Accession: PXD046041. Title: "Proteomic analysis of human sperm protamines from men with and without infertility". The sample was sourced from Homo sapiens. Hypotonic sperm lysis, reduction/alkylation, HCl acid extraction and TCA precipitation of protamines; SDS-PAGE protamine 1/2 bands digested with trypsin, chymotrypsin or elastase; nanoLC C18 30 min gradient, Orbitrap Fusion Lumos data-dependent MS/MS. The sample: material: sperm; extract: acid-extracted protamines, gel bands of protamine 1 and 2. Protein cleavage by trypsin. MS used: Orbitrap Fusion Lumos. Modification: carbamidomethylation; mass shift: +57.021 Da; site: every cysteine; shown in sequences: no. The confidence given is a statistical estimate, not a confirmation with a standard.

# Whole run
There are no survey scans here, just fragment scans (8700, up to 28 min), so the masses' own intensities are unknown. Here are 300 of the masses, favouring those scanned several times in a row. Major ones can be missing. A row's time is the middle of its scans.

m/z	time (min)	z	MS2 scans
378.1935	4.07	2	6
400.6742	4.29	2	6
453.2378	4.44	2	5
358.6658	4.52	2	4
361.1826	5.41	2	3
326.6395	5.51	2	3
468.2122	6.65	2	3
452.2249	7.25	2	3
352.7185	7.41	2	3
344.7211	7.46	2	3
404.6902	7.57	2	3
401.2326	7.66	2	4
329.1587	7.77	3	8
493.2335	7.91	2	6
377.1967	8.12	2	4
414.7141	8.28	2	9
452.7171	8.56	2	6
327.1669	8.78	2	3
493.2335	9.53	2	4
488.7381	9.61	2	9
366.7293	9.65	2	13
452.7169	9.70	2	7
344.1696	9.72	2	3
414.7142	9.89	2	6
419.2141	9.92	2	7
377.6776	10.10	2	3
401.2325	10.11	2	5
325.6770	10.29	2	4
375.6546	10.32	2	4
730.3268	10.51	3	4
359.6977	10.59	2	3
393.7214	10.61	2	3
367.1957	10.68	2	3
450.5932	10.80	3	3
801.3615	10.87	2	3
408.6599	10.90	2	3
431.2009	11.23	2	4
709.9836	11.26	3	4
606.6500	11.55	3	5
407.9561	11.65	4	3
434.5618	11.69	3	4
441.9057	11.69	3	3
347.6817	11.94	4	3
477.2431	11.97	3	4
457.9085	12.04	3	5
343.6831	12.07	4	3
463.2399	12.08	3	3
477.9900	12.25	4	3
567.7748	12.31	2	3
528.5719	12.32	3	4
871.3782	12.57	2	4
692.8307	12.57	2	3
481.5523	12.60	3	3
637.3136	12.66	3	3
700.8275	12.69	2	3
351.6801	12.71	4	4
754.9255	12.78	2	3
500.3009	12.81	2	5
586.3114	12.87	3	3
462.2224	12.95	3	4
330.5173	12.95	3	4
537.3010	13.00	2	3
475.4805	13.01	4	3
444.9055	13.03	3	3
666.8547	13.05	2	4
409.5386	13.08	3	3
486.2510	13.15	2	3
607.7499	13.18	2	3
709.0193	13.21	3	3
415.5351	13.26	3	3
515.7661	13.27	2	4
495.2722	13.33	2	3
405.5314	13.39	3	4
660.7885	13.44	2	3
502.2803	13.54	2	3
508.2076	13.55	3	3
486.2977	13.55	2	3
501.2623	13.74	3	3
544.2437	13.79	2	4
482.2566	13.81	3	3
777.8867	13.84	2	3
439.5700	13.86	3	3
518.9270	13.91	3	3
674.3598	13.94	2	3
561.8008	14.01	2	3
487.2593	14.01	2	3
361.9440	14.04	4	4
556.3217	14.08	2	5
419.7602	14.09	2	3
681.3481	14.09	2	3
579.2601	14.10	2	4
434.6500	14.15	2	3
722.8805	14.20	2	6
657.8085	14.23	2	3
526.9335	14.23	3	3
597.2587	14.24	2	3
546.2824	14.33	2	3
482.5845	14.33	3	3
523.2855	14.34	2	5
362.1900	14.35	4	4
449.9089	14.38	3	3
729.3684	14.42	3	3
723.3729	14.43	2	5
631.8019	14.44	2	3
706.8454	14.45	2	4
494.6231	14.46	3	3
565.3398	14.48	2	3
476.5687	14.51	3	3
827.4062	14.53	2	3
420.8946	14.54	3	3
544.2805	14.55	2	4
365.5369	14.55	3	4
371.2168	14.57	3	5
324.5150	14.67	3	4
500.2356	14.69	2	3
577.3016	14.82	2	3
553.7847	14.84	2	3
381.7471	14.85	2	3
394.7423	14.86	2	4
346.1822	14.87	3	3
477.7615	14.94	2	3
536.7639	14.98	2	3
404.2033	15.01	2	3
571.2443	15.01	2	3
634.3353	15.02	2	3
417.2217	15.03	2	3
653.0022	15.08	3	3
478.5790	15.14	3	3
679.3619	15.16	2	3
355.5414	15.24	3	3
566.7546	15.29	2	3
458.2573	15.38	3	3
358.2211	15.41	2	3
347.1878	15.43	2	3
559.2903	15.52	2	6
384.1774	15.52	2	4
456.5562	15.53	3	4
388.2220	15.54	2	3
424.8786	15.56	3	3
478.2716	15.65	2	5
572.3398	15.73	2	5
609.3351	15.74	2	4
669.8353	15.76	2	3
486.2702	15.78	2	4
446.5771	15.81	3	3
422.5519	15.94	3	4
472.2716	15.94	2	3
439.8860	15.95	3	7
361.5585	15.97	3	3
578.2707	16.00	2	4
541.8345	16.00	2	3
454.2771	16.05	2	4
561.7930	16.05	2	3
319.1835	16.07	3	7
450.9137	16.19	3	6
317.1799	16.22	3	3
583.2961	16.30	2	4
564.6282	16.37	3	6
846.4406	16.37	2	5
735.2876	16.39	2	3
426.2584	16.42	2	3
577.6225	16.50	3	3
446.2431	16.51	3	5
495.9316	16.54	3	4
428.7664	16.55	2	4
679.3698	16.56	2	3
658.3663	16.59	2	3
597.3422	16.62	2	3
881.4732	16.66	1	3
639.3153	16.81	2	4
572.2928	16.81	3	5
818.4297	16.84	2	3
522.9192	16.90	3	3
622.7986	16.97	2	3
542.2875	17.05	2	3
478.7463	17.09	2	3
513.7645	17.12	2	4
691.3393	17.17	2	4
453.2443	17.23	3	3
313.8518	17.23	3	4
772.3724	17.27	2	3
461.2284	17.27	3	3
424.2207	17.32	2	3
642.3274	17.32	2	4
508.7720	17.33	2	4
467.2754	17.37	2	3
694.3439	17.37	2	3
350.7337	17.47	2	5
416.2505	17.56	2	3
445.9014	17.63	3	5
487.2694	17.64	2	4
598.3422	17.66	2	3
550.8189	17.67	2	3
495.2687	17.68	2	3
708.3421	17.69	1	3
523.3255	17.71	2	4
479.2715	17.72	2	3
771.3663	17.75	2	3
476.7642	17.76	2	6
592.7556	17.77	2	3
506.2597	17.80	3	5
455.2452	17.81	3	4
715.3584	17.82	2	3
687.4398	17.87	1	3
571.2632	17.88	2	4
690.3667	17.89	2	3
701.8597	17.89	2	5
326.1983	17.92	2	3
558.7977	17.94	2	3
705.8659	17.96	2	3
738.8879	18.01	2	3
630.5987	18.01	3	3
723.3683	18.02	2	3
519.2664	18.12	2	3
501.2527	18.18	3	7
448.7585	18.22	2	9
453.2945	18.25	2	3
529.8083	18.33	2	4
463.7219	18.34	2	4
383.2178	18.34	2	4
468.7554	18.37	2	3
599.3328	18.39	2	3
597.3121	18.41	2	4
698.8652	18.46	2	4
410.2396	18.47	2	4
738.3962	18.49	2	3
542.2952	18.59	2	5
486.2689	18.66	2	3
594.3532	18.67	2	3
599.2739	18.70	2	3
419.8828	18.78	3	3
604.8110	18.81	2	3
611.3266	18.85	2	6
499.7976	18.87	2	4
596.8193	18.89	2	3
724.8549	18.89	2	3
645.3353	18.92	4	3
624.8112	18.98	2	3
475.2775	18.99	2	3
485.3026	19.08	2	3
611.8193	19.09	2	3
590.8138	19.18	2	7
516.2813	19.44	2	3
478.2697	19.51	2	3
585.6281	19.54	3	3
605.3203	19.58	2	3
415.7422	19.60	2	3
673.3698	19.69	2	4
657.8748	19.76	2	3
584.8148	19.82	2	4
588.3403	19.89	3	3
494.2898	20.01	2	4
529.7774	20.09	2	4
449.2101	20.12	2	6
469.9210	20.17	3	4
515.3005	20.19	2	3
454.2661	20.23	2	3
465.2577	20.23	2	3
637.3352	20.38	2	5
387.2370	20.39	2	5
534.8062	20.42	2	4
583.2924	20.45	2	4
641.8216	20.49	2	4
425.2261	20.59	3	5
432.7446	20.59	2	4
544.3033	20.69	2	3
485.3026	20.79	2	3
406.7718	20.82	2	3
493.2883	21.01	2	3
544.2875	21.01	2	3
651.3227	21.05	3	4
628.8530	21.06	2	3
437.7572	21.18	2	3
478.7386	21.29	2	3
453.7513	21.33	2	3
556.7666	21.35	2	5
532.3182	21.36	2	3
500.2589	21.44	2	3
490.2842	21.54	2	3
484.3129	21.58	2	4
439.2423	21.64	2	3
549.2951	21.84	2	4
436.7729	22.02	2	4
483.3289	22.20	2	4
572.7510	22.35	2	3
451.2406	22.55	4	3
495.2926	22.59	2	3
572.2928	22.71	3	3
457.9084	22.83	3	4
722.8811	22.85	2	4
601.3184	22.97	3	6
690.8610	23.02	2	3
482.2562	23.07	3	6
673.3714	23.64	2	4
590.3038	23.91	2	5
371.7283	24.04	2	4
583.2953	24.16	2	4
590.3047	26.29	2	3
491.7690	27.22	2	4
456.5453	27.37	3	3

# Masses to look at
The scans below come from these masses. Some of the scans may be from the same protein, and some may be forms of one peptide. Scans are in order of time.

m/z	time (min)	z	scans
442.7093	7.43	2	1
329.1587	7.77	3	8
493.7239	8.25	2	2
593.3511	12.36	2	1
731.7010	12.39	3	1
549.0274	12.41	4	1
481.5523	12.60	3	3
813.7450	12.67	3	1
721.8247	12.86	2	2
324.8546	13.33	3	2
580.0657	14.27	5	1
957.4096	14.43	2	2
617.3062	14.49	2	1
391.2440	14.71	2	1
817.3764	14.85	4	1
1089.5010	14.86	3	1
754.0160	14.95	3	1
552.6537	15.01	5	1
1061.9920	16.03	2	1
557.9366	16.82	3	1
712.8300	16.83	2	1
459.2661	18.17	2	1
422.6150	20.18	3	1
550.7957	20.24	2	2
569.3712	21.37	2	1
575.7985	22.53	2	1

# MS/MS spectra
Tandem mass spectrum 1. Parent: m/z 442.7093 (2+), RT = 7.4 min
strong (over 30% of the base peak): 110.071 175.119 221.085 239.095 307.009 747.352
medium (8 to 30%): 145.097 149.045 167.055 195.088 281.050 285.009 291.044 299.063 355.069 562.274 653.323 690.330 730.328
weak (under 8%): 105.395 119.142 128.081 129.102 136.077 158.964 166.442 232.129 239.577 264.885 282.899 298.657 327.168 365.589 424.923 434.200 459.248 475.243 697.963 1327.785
Fragment annotation:
110.07 → H immonium
136.08 → Y immonium
175.12 → y1
195.09 → b2
434.20 → precursor-NH3²⁺
475.24 → y3
562.27 → y4
690.33 → y5
730.33 → y6-NH3
747.35 → y6
Interpretation: HGQSHYR
ID confidence: almost certain, 99%
Alternatives: n/a
Source protein: Protamine-2 (PRM2, P04554)

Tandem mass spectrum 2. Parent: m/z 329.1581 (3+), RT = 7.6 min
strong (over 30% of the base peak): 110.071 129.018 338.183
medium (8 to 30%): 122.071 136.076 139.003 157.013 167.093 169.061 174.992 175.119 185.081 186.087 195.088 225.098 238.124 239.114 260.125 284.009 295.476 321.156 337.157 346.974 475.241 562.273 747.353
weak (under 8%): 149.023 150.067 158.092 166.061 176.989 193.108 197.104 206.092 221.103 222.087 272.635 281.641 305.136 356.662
Compared with scan 1, this peptide measures about 101.05 Da heavier. Shared peaks include that scan's y1, y3, y4 and y6.
Fragment annotation:
110.07 → H immonium
136.08 → Y immonium
158.09 → y1-NH3
167.09 → int HG-CO
175.12 → y1
186.09 → int GQ
195.09 → int HG
197.10 → int SH-CO
221.10 → b2-H2O
225.10 → int SH
238.12 → y3²⁺
239.11 → b2
272.64 → y4-H2O²⁺
281.64 → y4²⁺
295.48 → y7³⁺
321.16 → y2-NH3
337.16 → y5-NH3²⁺
338.18 → y2
475.24 → y3
562.27 → y4
747.35 → y6
Interpretation: THGQSHYR
ID confidence: almost certain, 99%
Alternatives: n/a
Source protein: Protamine-2 (PRM2, P04554)

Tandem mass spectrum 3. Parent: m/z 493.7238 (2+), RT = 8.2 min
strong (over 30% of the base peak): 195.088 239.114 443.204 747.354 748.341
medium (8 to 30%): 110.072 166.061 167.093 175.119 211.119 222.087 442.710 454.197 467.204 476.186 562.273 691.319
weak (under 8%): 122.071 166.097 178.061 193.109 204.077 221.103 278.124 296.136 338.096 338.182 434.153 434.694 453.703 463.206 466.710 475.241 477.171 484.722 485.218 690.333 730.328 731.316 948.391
Relative to scan 2, this peptide measures about 0.98 Da heavier. The peaks in common include scan 2's b2, y1, y2, y3 and y4. Shifted by that mass: that scan's y6 to 748.34.
Fragment annotation:
110.07 → H immonium
167.09 → int HG-CO
175.12 → y1
195.09 → int HG
211.12 → a2
221.10 → b2-H2O
239.11 → b2
278.12 → b3-H2O
296.14 → b3
338.18 → y2
443.20 → y7²⁺
475.24 → y3
484.72 → precursor-H2O²⁺
485.22 → precursor-NH3²⁺
562.27 → y4
691.32 → y5
730.33 → y6-H2O
731.32 → y6-NH3
748.34 → y6
Interpretation: THGQ(deam)SHYR
ID confidence: almost certain, 99%
Alternatives: n/a
Source protein: Protamine-2 (PRM2, P04554)

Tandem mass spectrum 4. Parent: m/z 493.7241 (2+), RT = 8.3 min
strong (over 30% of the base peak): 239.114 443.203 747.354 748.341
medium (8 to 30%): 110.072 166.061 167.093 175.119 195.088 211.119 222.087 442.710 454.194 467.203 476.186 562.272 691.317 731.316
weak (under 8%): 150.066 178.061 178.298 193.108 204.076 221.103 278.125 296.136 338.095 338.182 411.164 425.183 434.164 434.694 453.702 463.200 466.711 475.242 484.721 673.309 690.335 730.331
Same precursor as scan 3 and at about the same time. Recurring here: that scan's b3, y1, y2, y3, y4, y5, y6 and y7²⁺.
Fragment annotation:
110.07 → H immonium
167.09 → int HG-CO
175.12 → y1
195.09 → int HG
211.12 → a2
221.10 → b2-H2O
239.11 → b2
278.13 → b3-H2O
296.14 → b3
338.18 → y2
411.16 → int HGQ(deam)S
425.18 → b4
434.69 → y7-NH3²⁺
443.20 → y7²⁺
475.24 → y3
484.72 → precursor-H2O²⁺
562.27 → y4
673.31 → y5-H2O
691.32 → y5
730.33 → y6-H2O
731.32 → y6-NH3
748.34 → y6
Interpretation: THGQ(deam)SHYR
ID confidence: almost certain, 99%
Alternatives: n/a
Source protein: Protamine-2 (PRM2, P04554)

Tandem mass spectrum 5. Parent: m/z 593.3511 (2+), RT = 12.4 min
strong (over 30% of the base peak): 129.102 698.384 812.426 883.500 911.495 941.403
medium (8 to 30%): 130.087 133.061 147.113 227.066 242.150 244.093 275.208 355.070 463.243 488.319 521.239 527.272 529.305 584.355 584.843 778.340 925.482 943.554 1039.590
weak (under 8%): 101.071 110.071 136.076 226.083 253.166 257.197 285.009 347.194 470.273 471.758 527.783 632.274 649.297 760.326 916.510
Fragment annotation:
129.10 → y1-H2O
130.09 → y1-NH3
147.11 → y1
253.17 → b2-NH3
257.20 → y2-H2O
275.21 → y2
470.27 → b4
488.32 → y4
584.84 → precursor-NH3²⁺
698.38 → b6
812.43 → b7
883.50 → a8
911.50 → b8
916.51 → y8
1039.59 → b9
Interpretation: LRAEIDNVKK
ID confidence: almost certain, 99%
Alternatives: n/a
Source protein: Keratin, type II cytoskeletal 5 (KRT5, P13647) (or a close relative), a common contaminant

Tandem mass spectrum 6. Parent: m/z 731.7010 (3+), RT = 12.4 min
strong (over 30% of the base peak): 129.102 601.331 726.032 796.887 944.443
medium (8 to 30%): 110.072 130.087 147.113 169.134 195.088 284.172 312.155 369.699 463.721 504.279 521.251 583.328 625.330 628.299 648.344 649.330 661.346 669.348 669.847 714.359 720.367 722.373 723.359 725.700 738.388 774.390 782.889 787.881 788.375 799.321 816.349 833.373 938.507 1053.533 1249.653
Fragment annotation:
110.07 → H immonium
129.10 → y1-H2O
130.09 → y1-NH3
147.11 → y1
312.16 → int PVD
369.70 → y8²⁺
463.72 → b8-H2O²⁺
504.28 → y6
521.25 → b9²⁺
601.33 → y7
625.33 → y13²⁺
628.30 → b11²⁺
649.33 → int PVDSLH
725.70 → precursor-H2O³⁺
726.03 → precursor-NH3³⁺
738.39 → y8
787.88 → b14-H2O²⁺
788.38 → b14-NH3²⁺
796.89 → b14²⁺
799.32 → b7-NH3
816.35 → b7
938.51 → y10
944.44 → b8
1053.53 → y11
1249.65 → y13
Interpretation: QADRESEKPVDSLHPGAGTAK
ID confidence: highly likely, 90%
Alternatives: n/a
Source protein: Spermatogenesis-associated protein 33 (SPATA33, Q96N06)

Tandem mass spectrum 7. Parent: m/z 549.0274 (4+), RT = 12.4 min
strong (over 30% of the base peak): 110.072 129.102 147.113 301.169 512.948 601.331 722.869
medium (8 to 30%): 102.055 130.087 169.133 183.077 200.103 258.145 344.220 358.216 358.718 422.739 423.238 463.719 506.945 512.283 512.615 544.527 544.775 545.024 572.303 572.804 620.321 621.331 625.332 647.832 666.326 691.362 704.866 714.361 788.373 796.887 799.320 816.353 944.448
Same neutral mass as scan 6, at another charge and at about the same time. The peaks in common include that scan's b7, b8, b14²⁺, y1, y7 and y13²⁺.
Fragment annotation:
102.06 → E immonium
110.07 → H immonium
129.10 → y1-H2O
130.09 → y1-NH3
147.11 → y1
183.08 → b2-NH3
200.10 → b2
258.15 → int EK
301.17 → y7²⁺
463.72 → b8-H2O²⁺
544.53 → precursor-H2O⁴⁺
544.78 → precursor-NH3⁴⁺
545.02 → precursor-NH3⁴⁺ 13C
601.33 → y7
625.33 → y13²⁺
788.37 → b14-NH3²⁺
796.89 → b14²⁺
799.32 → b7-NH3
816.35 → b7
944.45 → b8
Interpretation: QADRESEKPVDSLHPGAGTAK
ID confidence: highly likely, 90%
Alternatives: n/a
Source protein: Spermatogenesis-associated protein 33 (SPATA33, Q96N06)

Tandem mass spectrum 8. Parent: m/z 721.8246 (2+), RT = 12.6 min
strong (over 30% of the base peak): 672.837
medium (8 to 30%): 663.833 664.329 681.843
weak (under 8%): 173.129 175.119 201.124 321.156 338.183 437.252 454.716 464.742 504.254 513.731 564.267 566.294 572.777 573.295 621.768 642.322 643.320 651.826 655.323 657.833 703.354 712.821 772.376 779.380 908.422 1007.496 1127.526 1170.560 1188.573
Fragment annotation:
173.13 → a2
175.12 → y1
201.12 → b2
321.16 → y2-NH3
338.18 → y2
437.25 → y3
454.72 → b8-H3PO4²⁺
464.74 → y7-H3PO4²⁺
504.25 → b9-H3PO4²⁺
513.73 → y7²⁺
566.29 → y4
572.78 → y9-H3PO4²⁺
573.30 → b5
621.77 → y9²⁺
642.32 → b6-H3PO4
672.84 → precursor-H3PO4²⁺
703.35 → y5
712.82 → precursor-H2O²⁺
772.38 → y6-H3PO4
779.38 → b7-H3PO4
908.42 → b8-H3PO4
1007.50 → b9-H3PO4
1170.56 → b10-H3PO4
Interpretation: SLSERS(ph)HEVYR
ID confidence: almost certain, 99%
Alternatives: n/a
Source protein: Protamine-2 (PRM2, P04554)

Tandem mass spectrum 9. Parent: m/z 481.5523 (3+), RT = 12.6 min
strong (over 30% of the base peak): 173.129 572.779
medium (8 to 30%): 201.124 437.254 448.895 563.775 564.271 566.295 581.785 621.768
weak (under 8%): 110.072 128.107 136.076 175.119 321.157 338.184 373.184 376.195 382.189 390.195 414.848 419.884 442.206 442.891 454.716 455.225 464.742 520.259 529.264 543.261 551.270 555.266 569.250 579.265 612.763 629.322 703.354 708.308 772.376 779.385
The same neutral mass as scan 8, in a different charge state and at about the same time. Shared peaks include that scan's b2, y1, y2, y3, y4, y5 and y9²⁺.
Fragment annotation:
110.07 → H immonium
136.08 → Y immonium
173.13 → a2
175.12 → y1
201.12 → b2
321.16 → y2-NH3
338.18 → y2
373.18 → int SER
390.20 → b7-H3PO4²⁺
414.85 → y9³⁺
437.25 → y3
448.90 → precursor-H3PO4³⁺
454.72 → b8-H3PO4²⁺
464.74 → y7-H3PO4²⁺
529.26 → y8-H3PO4²⁺
566.30 → y4
569.25 → y8-H2O²⁺
572.78 → y9-H3PO4²⁺
612.76 → y9-H2O²⁺
621.77 → y9²⁺
629.32 → y10-H3PO4²⁺
703.35 → y5
772.38 → y6-H3PO4
779.39 → b7-H3PO4
Interpretation: SLSERS(ph)HEVYR
ID confidence: almost certain, 98%
Alternatives: n/a
Source protein: Protamine-2 (PRM2, P04554)

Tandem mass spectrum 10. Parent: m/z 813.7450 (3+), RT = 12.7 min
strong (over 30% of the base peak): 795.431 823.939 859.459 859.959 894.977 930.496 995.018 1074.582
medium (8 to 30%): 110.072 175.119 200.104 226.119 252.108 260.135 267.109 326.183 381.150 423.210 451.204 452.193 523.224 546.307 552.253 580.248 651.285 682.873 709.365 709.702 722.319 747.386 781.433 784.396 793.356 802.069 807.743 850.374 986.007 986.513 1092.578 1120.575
Fragment annotation:
110.07 → H immonium
175.12 → y1
200.10 → b2
226.12 → int PQ
252.11 → int GGH
267.11 → int HE
326.18 → y3-NH3
381.15 → int GGHE
423.21 → a5
451.20 → b5
546.31 → y11²⁺
552.25 → a6
580.25 → b6
651.29 → b7
682.87 → y14²⁺
722.32 → b8
747.39 → y24³⁺
781.43 → y8
793.36 → b9
795.43 → y16²⁺
807.74 → precursor-H2O³⁺
823.94 → y17²⁺
850.37 → b10
859.46 → y18²⁺
859.96 → y18²⁺ 13C
894.98 → y19²⁺
930.50 → y20²⁺
986.01 → y21-H2O²⁺
986.51 → y21-NH3²⁺
995.02 → y21²⁺
1074.58 → y11-NH3
1120.58 → y24²⁺
Interpretation: AQGGHEAAAGPQSSVPGRPAQAAPAR
ID confidence: highly likely, 90%
Alternatives: n/a
Source protein: Uncharacterized protein C1orf202 (C1orf202, A0A1W2PPE3)

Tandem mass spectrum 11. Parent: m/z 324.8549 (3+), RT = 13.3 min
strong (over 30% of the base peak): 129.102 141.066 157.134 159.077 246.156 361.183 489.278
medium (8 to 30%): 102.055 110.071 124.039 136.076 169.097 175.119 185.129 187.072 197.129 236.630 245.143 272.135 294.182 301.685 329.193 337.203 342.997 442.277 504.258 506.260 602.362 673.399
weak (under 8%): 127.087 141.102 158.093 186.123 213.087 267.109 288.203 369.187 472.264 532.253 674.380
Fragment annotation:
102.06 → E immonium
157.13 → int LA-CO
158.09 → y1-NH3
159.08 → a2
175.12 → y1
185.13 → int LA
187.07 → b2
236.63 → y4-NH3²⁺
245.14 → y4²⁺
246.16 → y2
301.69 → y5²⁺
337.20 → y6²⁺
361.18 → y3
489.28 → y4
602.36 → y5
673.40 → y6
Interpretation: GELALKDAR
ID confidence: almost certain, 99%
Alternatives: n/a
Source protein: Keratin, type II cytoskeletal 5 (KRT5, P13647) (or a close relative), a common contaminant

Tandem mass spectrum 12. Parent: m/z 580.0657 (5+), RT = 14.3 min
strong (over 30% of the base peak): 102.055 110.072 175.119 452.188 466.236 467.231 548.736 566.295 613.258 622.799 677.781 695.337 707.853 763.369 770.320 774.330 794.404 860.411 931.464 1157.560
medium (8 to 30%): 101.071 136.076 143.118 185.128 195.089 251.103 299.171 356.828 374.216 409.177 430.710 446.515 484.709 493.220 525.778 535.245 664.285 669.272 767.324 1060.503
Fragment annotation:
101.07 → Q immonium
102.06 → E immonium
110.07 → H immonium
136.08 → Y immonium
175.12 → y1
195.09 → b2
299.17 → int QGL
409.18 → b11³⁺
452.19 → b4
466.24 → y7²⁺
484.71 → b9²⁺
548.74 → b10²⁺
566.30 → y4
613.26 → b11²⁺
622.80 → y10²⁺
669.27 → b12-NH3²⁺
677.78 → b12²⁺
695.34 → y5
707.85 → y12²⁺
763.37 → y13-NH3²⁺
770.32 → b14²⁺
774.33 → b7
794.40 → y6
931.46 → y7
1060.50 → y8
1157.56 → y9
Interpretation: HGQEQGHHGQEEQGLSPEHVEVYER
ID confidence: almost certain, 99%
Alternatives: n/a
Source protein: Protamine-2 (PRM2, P04554)

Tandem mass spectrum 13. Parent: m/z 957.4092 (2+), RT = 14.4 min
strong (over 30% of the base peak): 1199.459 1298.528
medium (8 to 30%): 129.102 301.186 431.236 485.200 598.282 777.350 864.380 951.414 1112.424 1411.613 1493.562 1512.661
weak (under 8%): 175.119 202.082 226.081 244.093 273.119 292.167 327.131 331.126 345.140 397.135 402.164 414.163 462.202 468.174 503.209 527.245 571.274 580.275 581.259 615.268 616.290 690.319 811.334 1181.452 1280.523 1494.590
Fragment annotation: no assignments
Interpretation: none found

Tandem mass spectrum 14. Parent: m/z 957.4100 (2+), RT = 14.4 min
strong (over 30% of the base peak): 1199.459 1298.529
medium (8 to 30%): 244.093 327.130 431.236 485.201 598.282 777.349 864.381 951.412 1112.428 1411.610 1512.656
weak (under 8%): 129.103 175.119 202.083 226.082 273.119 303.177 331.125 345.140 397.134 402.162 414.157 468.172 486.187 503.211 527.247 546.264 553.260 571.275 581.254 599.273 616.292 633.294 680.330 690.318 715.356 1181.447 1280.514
Fragment annotation: no assignments
Interpretation: none found

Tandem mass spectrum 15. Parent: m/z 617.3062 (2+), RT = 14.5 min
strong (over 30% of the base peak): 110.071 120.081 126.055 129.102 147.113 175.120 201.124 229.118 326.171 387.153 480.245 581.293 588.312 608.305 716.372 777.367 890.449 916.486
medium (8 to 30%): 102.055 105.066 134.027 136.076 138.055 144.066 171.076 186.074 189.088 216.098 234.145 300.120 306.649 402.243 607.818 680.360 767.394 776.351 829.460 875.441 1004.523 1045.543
Fragment annotation:
102.06 → E immonium
171.08 → b2-H2O
175.12 → y1
189.09 → b2
300.12 → b3-H2O
387.15 → b4-H2O
402.24 → y3
588.31 → y5
608.31 → precursor-H2O²⁺
716.37 → y6
829.46 → y7
916.49 → y8
Interpretation: STESLQAN(deam)VQR
ID confidence: highly likely, 85%
Alternatives: STESLQANVQ(deam)R, less likely, 10%
Localization is not certain.
Source protein: Large ribosomal subunit protein eL13 (RPL13, P26373)

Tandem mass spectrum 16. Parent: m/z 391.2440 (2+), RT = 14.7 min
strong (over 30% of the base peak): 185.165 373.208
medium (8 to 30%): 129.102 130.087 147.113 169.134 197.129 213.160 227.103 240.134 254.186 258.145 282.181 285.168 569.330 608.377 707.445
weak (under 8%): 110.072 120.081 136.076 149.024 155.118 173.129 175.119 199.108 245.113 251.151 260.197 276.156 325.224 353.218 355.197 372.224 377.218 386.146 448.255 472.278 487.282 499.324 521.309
Fragment annotation:
129.10 → y1-H2O
130.09 → y1-NH3
147.11 → y1
185.17 → a2
213.16 → b2
260.20 → y2
285.17 → y5²⁺
472.28 → y4
569.33 → y5
Interpretation: VLPPDLK
ID confidence: highly likely, 95%
Alternatives: n/a
Source protein: Succinate dehydrogenase assembly factor 3, mitochondrial (SDHAF3, Q9NRP4)

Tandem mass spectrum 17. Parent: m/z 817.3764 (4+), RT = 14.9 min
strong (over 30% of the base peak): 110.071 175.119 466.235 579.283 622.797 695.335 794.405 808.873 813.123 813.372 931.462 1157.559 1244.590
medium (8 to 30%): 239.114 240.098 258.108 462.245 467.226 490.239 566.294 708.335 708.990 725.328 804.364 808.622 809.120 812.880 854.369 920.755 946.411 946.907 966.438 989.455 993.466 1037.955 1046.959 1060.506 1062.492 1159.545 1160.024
Against scan 12, the neutral mass is about 370.18 Da heavier. Recurring here: scan 12's y4, y5, y6, y7, y7²⁺, y8, y9 and y10²⁺.
Fragment annotation:
110.07 → H immonium
175.12 → y1
240.10 → b2-H2O
258.11 → b2
466.24 → y7²⁺
467.23 → y3
490.24 → b4-H2O
566.29 → y4
579.28 → y9²⁺
622.80 → y10²⁺
695.34 → y5
708.34 → y18³⁺
794.41 → y6
804.36 → b7-H2O
812.88 → precursor-H2O⁴⁺
813.12 → precursor-NH3⁴⁺
813.37 → precursor-NH3⁴⁺ 13C
931.46 → y7
946.41 → b17-H2O²⁺
946.91 → b17-NH3²⁺
993.47 → y17²⁺
1046.96 → b19-NH3²⁺
1060.51 → y8
1157.56 → y9
1244.59 → y10
Interpretation: Q(deam)QLHGQEQGHHGQEEQGLSPEHVEVYER
ID confidence: about even, 55%
Alternatives: QQLHGQ(deam)EQGHHGQEEQGLSPEHVEVYER, less likely, 10%; QQLHGQEQ(deam)GHHGQEEQGLSPEHVEVYER, less likely, 5%; QQLHGQEQGHHGQ(deam)EEQGLSPEHVEVYER, less likely, 5%
Localization is not certain.
Source protein: Protamine-2 (PRM2, P04554), if the peptide is right

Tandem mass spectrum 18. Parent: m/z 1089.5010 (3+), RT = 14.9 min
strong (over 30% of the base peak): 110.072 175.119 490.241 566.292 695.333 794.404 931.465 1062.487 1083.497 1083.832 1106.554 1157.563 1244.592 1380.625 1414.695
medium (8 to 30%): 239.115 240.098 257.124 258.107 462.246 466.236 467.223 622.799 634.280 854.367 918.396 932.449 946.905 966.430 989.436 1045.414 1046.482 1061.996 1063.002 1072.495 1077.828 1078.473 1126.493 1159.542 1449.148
Fragment annotation:
110.07 → H immonium
175.12 → y1
239.12 → b2-H2O
240.10 → b2-NH3
257.12 → b2
258.11 → int QE
466.24 → y7²⁺
467.22 → y3
490.24 → b4-NH3
566.29 → y4
622.80 → y10²⁺
695.33 → y5
794.40 → y6
854.37 → b15-NH3²⁺
918.40 → b16-NH3²⁺
931.47 → y7
946.91 → b17-NH3²⁺
966.43 → y25³⁺
989.44 → b9-NH3
1062.49 → y18²⁺
1083.50 → precursor-H2O³⁺
1083.83 → precursor-NH3³⁺
1126.49 → b10-NH3
1157.56 → y9
1244.59 → y10
1380.63 → y24²⁺
1414.70 → y12
1449.15 → y25²⁺
Interpretation: QQLHGQEQGHHGQ(deam)EEQGLSPEHVEVYER
ID confidence: about even, 45%
Alternatives: QQLHGQEQGHHGQEEQ(deam)GLSPEHVEVYER, less likely, 35%; QQLHGQ(deam)EQGHHGQEEQGLSPEHVEVYER, less likely, 5%; QQLHGQEQ(deam)GHHGQEEQGLSPEHVEVYER, less likely, 5%
Localization is not certain.
Source protein: Protamine-2 (PRM2, P04554)

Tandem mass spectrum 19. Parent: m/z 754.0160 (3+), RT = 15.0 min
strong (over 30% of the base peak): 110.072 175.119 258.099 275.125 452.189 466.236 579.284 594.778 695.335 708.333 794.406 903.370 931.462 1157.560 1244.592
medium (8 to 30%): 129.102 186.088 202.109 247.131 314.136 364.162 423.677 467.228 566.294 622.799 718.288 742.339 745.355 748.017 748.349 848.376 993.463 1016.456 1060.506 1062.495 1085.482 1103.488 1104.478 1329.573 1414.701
Against scan 12, the neutral mass is about 636.27 Da lighter. Shared peaks include that scan's y4, y5, y6, y7, y7²⁺, y8, y9 and y10²⁺. Moved by the same mass, divided by the ion's charge: that scan's b14²⁺ to 452.19 (b8²⁺ here).
Fragment annotation:
110.07 → H immonium
175.12 → y1
186.09 → int GQ
247.13 → a2
275.13 → b2
314.14 → b3-H2O
364.16 → int PEH
423.68 → b7²⁺
452.19 → b8²⁺
466.24 → y7²⁺
467.23 → y3
566.29 → y4
579.28 → y9²⁺
622.80 → y10²⁺
695.34 → y5
708.33 → y18³⁺
718.29 → b6
748.02 → precursor-H2O³⁺
748.35 → precursor-NH3³⁺
794.41 → y6
903.37 → b8
931.46 → y7
993.46 → y17²⁺
1016.46 → b9
1060.51 → y8
1085.48 → b10-H2O
1103.49 → b10
1157.56 → y9
1244.59 → y10
1329.57 → b12
1414.70 → y12
Interpretation: HHGQEEQGLSPEHVEVYER
ID confidence: almost certain, 99%
Alternatives: n/a
Source protein: Protamine-2 (PRM2, P04554)

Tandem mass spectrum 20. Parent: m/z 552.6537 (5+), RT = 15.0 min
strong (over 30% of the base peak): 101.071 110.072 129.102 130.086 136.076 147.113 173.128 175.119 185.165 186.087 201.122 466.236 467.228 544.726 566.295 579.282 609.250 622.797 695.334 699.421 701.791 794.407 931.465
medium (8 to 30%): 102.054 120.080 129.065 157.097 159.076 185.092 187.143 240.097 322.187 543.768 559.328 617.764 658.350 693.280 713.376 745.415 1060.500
Compared with scan 12, the neutral mass is about 137.06 Da lighter. Recurring here: scan 12's y1, y4, y5, y6, y7, y7²⁺, y8 and y10²⁺. Moved by the same mass, divided by the ion's charge: that scan's b11²⁺ to 544.73 (b10²⁺ here), b12²⁺ to 609.25 (b11²⁺ here), b14²⁺ to 701.79 (b13²⁺ here).
Fragment annotation:
101.07 → Q immonium
102.05 → E immonium
110.07 → H immonium
136.08 → Y immonium
157.10 → int SP-CO
173.13 → int LS-CO
175.12 → y1
185.09 → int SP
186.09 → b2
201.12 → int LS
466.24 → y7²⁺
467.23 → y3
544.73 → b10²⁺
566.30 → y4
579.28 → y9²⁺
609.25 → b11²⁺
622.80 → y10²⁺
693.28 → b13-NH3²⁺
695.33 → y5
701.79 → b13²⁺
794.41 → y6
931.47 → y7
1060.50 → y8
Interpretation: GQEQGHHGQEEQGLSPEHVEVYER
ID confidence: almost certain, 99%
Alternatives: n/a
Source protein: Protamine-2 (PRM2, P04554)

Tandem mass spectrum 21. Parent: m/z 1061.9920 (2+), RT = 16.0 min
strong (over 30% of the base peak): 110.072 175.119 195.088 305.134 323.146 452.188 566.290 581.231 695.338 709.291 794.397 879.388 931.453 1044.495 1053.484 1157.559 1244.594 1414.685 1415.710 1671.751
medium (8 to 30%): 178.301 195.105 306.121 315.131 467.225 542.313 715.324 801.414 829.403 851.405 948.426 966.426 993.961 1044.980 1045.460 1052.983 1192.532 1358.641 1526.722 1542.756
Relative to scan 19, the neutral mass is about 137.06 Da lighter. The peaks in common include that scan's y3, y4, y5, y6, y7, y9, y10 and y12. Moved by the same mass: that scan's b6 to 581.23 (b5 here), b9 to 879.39 (b8 here), b10 to 966.43 (b9 here), b12 to 1192.53 (b11 here).
Fragment annotation:
110.07 → H immonium
175.12 → y1
195.09 → b2
305.13 → b3-H2O
306.12 → b3-NH3
315.13 → int GQE
323.15 → b3
452.19 → b4
467.23 → y3
566.29 → y4
581.23 → b5
695.34 → y5
709.29 → b6
794.40 → y6
851.41 → a8
879.39 → b8
931.45 → y7
948.43 → b9-H2O
966.43 → b9
1045.46 → b10-H2O
1052.98 → precursor-H2O²⁺
1053.48 → precursor-NH3²⁺
1157.56 → y9
1192.53 → b11
1244.59 → y10
1414.69 → y12
1542.76 → y13
Interpretation: HGQEEQGLSPEHVEVYER
ID confidence: almost certain, 99%
Alternatives: n/a
Source protein: Protamine-2 (PRM2, P04554)

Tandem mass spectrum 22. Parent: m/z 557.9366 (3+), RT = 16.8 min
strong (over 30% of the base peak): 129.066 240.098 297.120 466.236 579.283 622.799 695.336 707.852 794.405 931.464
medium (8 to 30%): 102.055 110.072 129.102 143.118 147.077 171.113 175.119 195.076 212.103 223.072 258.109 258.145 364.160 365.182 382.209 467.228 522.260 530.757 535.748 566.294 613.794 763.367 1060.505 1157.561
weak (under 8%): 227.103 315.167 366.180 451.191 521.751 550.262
Compared with scan 21, this peptide measures about 451.18 Da lighter. Shared peaks include that scan's y1, y3, y4, y5, y6, y7 and y9. Shifted by that mass: scan 21's b6 to 258.11 (b2 here).
Fragment annotation:
102.06 → a1
110.07 → H immonium
143.12 → int GL-CO
171.11 → int GL
175.12 → y1
227.10 → int PE
240.10 → b2-H2O
258.11 → b2
258.15 → int GLS
297.12 → b3-H2O
364.16 → int PEH
366.18 → int EHV
451.19 → int SPEH
466.24 → y7²⁺
467.23 → y3
521.75 → y8-H2O²⁺
530.76 → y8²⁺
566.29 → y4
579.28 → y9²⁺
613.79 → y10-H2O²⁺
622.80 → y10²⁺
695.34 → y5
707.85 → y12²⁺
763.37 → y13-NH3²⁺
794.41 → y6
931.46 → y7
1060.51 → y8
1157.56 → y9
Interpretation: EQGLSPEHVEVYER
ID confidence: almost certain, 99%
Alternatives: n/a
Source protein: Protamine-2 (PRM2, P04554)

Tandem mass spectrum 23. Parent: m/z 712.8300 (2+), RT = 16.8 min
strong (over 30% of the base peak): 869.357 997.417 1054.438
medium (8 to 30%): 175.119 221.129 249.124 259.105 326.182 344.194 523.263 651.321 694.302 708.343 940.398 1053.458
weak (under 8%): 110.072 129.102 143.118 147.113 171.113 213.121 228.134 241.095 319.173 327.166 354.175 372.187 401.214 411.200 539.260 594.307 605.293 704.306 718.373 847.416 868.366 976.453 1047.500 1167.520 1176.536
Fragment annotation:
129.10 → y1-H2O
147.11 → y1
221.13 → a2
249.12 → b2
605.29 → y5
718.37 → y6
847.42 → y7
976.45 → y8
1047.50 → y9
1176.54 → y10
Interpretation: TFEAEELSDQQK
ID confidence: almost certain, 99%
Alternatives: n/a
Source protein: Coiled-coil domain-containing protein 196 (CCDC196, A0A1B0GTZ2)

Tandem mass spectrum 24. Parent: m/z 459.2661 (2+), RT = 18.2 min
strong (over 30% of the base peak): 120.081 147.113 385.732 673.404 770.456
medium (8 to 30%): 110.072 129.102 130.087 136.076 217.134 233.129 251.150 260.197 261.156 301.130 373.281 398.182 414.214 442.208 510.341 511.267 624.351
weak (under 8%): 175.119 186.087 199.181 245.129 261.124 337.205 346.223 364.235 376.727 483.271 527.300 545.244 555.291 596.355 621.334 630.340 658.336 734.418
Fragment annotation:
110.07 → H immonium
120.08 → F immonium
129.10 → y1-H2O
130.09 → y1-NH3
136.08 → Y immonium
147.11 → y1
217.13 → a2
233.13 → int PY-CO
245.13 → b2
251.15 → int HL
260.20 → y2
261.12 → int PY
301.13 → int YH
337.21 → y5²⁺
364.24 → int HLI
373.28 → y3
385.73 → y6²⁺
398.18 → int PYH
414.21 → int YHL
510.34 → y4
511.27 → int PYHL
527.30 → int YHLI
624.35 → int PYHLI
630.34 → a5
658.34 → b5
673.40 → y5
770.46 → y6
Interpretation: FPYHLIK
ID confidence: almost certain, 99%
Alternatives: n/a
Source protein: Gametocyte-specific factor 1 (GTSF1, Q8WW33)

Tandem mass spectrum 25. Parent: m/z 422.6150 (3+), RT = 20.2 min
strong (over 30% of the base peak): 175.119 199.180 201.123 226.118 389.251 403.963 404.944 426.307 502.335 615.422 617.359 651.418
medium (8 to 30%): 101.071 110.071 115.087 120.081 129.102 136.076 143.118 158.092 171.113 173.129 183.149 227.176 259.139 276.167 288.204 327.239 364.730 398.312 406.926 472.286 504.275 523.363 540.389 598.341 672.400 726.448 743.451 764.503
Fragment annotation:
101.07 → Q immonium
158.09 → y1-NH3
175.12 → y1
199.18 → int II-CO
226.12 → int PQ
227.18 → int II
259.14 → y2-NH3
276.17 → y2
327.24 → b3
389.25 → y3
398.31 → a4
426.31 → b4
502.34 → y4
523.36 → b5
615.42 → y5
651.42 → b6
726.45 → y6-NH3
764.50 → b7
Interpretation: KVVVPQIIITR
ID confidence: almost certain, 99%
Alternatives: n/a
Source protein: Spermatogenesis-associated protein 33 (SPATA33, Q96N06)

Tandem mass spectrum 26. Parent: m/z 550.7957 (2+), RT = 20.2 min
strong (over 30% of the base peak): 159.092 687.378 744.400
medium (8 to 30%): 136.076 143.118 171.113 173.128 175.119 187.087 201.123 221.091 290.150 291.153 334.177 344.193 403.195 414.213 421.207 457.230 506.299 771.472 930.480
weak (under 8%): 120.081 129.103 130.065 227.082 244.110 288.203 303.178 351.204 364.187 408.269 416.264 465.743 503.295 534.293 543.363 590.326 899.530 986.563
Fragment annotation:
143.12 → a2
159.09 → W immonium
171.11 → b2
173.13 → int SL-CO
175.12 → y1
201.12 → int SL
244.11 → int WG
303.18 → y2
344.19 → y6²⁺
364.19 → y7-NH3²⁺
414.21 → b4
416.26 → y3
457.23 → y8-NH3²⁺
465.74 → y8²⁺
503.30 → y4
590.33 → y5
687.38 → y6
744.40 → y7
930.48 → y8
Interpretation: GLWGPSSLQR
ID confidence: almost certain, 99%
Alternatives: n/a
Source protein: Uncharacterized protein C1orf202 (C1orf202, A0A1W2PPE3)

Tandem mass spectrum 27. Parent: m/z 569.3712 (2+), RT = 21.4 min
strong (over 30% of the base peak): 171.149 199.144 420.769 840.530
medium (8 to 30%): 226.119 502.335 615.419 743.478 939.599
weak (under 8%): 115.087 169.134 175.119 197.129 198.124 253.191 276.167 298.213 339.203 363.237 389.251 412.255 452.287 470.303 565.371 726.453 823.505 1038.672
Compared with scan 25, the neutral mass is about 128.10 Da lighter. Shared peaks include scan 25's y1, y2, y3, y4 and y5. Shifted by that mass: that scan's b3 to 199.14 (b2 here), b4 to 298.21 (b3 here).
Fragment annotation:
169.13 → int VP-CO
171.15 → a2
175.12 → y1
197.13 → int VP
198.12 → int PQ-CO
199.14 → b2
226.12 → int PQ
276.17 → y2
298.21 → b3
339.20 → int PQI
363.24 → y6-H2O²⁺
389.25 → y3
412.26 → y7-NH3²⁺
420.77 → y7²⁺
452.29 → int PQII
470.30 → y8²⁺
502.34 → y4
565.37 → int PQIII
615.42 → y5
726.45 → y6-NH3
743.48 → y6
823.51 → y7-NH3
840.53 → y7
939.60 → y8
1038.67 → y9
Interpretation: VVVPQIIITR
ID confidence: almost certain, 99%
Alternatives: n/a
Source protein: Spermatogenesis-associated protein 33 (SPATA33, Q96N06)

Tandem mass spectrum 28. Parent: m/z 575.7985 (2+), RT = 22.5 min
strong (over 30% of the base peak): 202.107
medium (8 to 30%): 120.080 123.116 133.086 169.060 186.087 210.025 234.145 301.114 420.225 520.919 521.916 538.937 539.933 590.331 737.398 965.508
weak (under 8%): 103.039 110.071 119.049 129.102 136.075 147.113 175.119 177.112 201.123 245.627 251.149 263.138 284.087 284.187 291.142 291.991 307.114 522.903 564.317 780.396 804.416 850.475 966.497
Fragment annotation:
120.08 → F immonium
129.10 → y1-H2O
147.11 → y1
169.06 → b2-NH3
186.09 → b2
234.15 → y2
284.09 → b3-NH3
301.11 → b3
420.23 → y3
590.33 → y5
737.40 → y6
850.48 → y7
965.51 → y8
Interpretation: GQDLFGIWSK
ID confidence: almost certain, 99%
Alternatives: n/a
Source protein: Prostatic acid phosphatase (ACP3, P15309)

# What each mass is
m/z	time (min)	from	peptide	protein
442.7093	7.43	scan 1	HGQSHYR	PRM2
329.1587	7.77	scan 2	THGQSHYR	PRM2
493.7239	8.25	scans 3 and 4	THGQ(deam)SHYR	PRM2
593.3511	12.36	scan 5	LRAEIDNVKK	KRT5 (or a close relative), a contaminant
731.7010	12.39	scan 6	QADRESEKPVDSLHPGAGTAK	SPATA33
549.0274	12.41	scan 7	QADRESEKPVDSLHPGAGTAK	SPATA33
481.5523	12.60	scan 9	SLSERS(ph)HEVYR	PRM2
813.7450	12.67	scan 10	AQGGHEAAAGPQSSVPGRPAQAAPAR	C1orf202
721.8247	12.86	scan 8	SLSERS(ph)HEVYR	PRM2
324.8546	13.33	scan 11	GELALKDAR	KRT5 (or a close relative), a contaminant
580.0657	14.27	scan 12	HGQEQGHHGQEEQGLSPEHVEVYER	PRM2
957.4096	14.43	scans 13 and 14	unknown	-
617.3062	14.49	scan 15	STESLQAN(deam)VQR (site uncertain)	RPL13
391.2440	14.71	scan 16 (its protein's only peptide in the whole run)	VLPPDLK	SDHAF3 (rests on one peptide)
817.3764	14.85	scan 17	Q(deam)QLHGQEQGHHGQEEQGLSPEHVEVYER (uncertain)	PRM2, if the peptide is right
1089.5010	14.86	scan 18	QQLHGQEQGHHGQ(deam)EEQGLSPEHVEVYER (site uncertain)	PRM2
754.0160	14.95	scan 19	HHGQEEQGLSPEHVEVYER	PRM2
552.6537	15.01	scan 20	GQEQGHHGQEEQGLSPEHVEVYER	PRM2
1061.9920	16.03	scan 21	HGQEEQGLSPEHVEVYER	PRM2
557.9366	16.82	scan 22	EQGLSPEHVEVYER	PRM2
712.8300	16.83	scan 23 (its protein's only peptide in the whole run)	TFEAEELSDQQK	CCDC196 (rests on one peptide)
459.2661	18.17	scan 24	FPYHLIK	GTSF1
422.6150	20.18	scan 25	KVVVPQIIITR	SPATA33
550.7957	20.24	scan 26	GLWGPSSLQR	C1orf202
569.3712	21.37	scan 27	VVVPQIIITR	SPATA33
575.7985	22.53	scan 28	GQDLFGIWSK	ACP3

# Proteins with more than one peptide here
- Scans 1, 2, 3, 4, 8, 9, 12, 18, 19, 20, 21 and 22: 9 peptides of Protamine-2 (PRM2, P04554). These scans cover residues 8-54 of its 102 residues. Scan 17 may belong here too.
- Scans 5 and 11: 2 peptides of Keratin, type II cytoskeletal 5 (KRT5, P13647), a common contaminant. These scans cover residues 396-405 and 421-429 of its 590 residues. 1 of the peptides could also come from a close relative.
- Scans 6, 7, 25 and 27: 3 peptides of Spermatogenesis-associated protein 33 (SPATA33, Q96N06). These scans cover residues 40-60 and 82-92 of its 139 residues.
- Scans 10 and 26: 2 peptides of Uncharacterized protein C1orf202 (C1orf202, A0A1W2PPE3). These scans cover residues 83-92 and 125-150 of its 182 residues.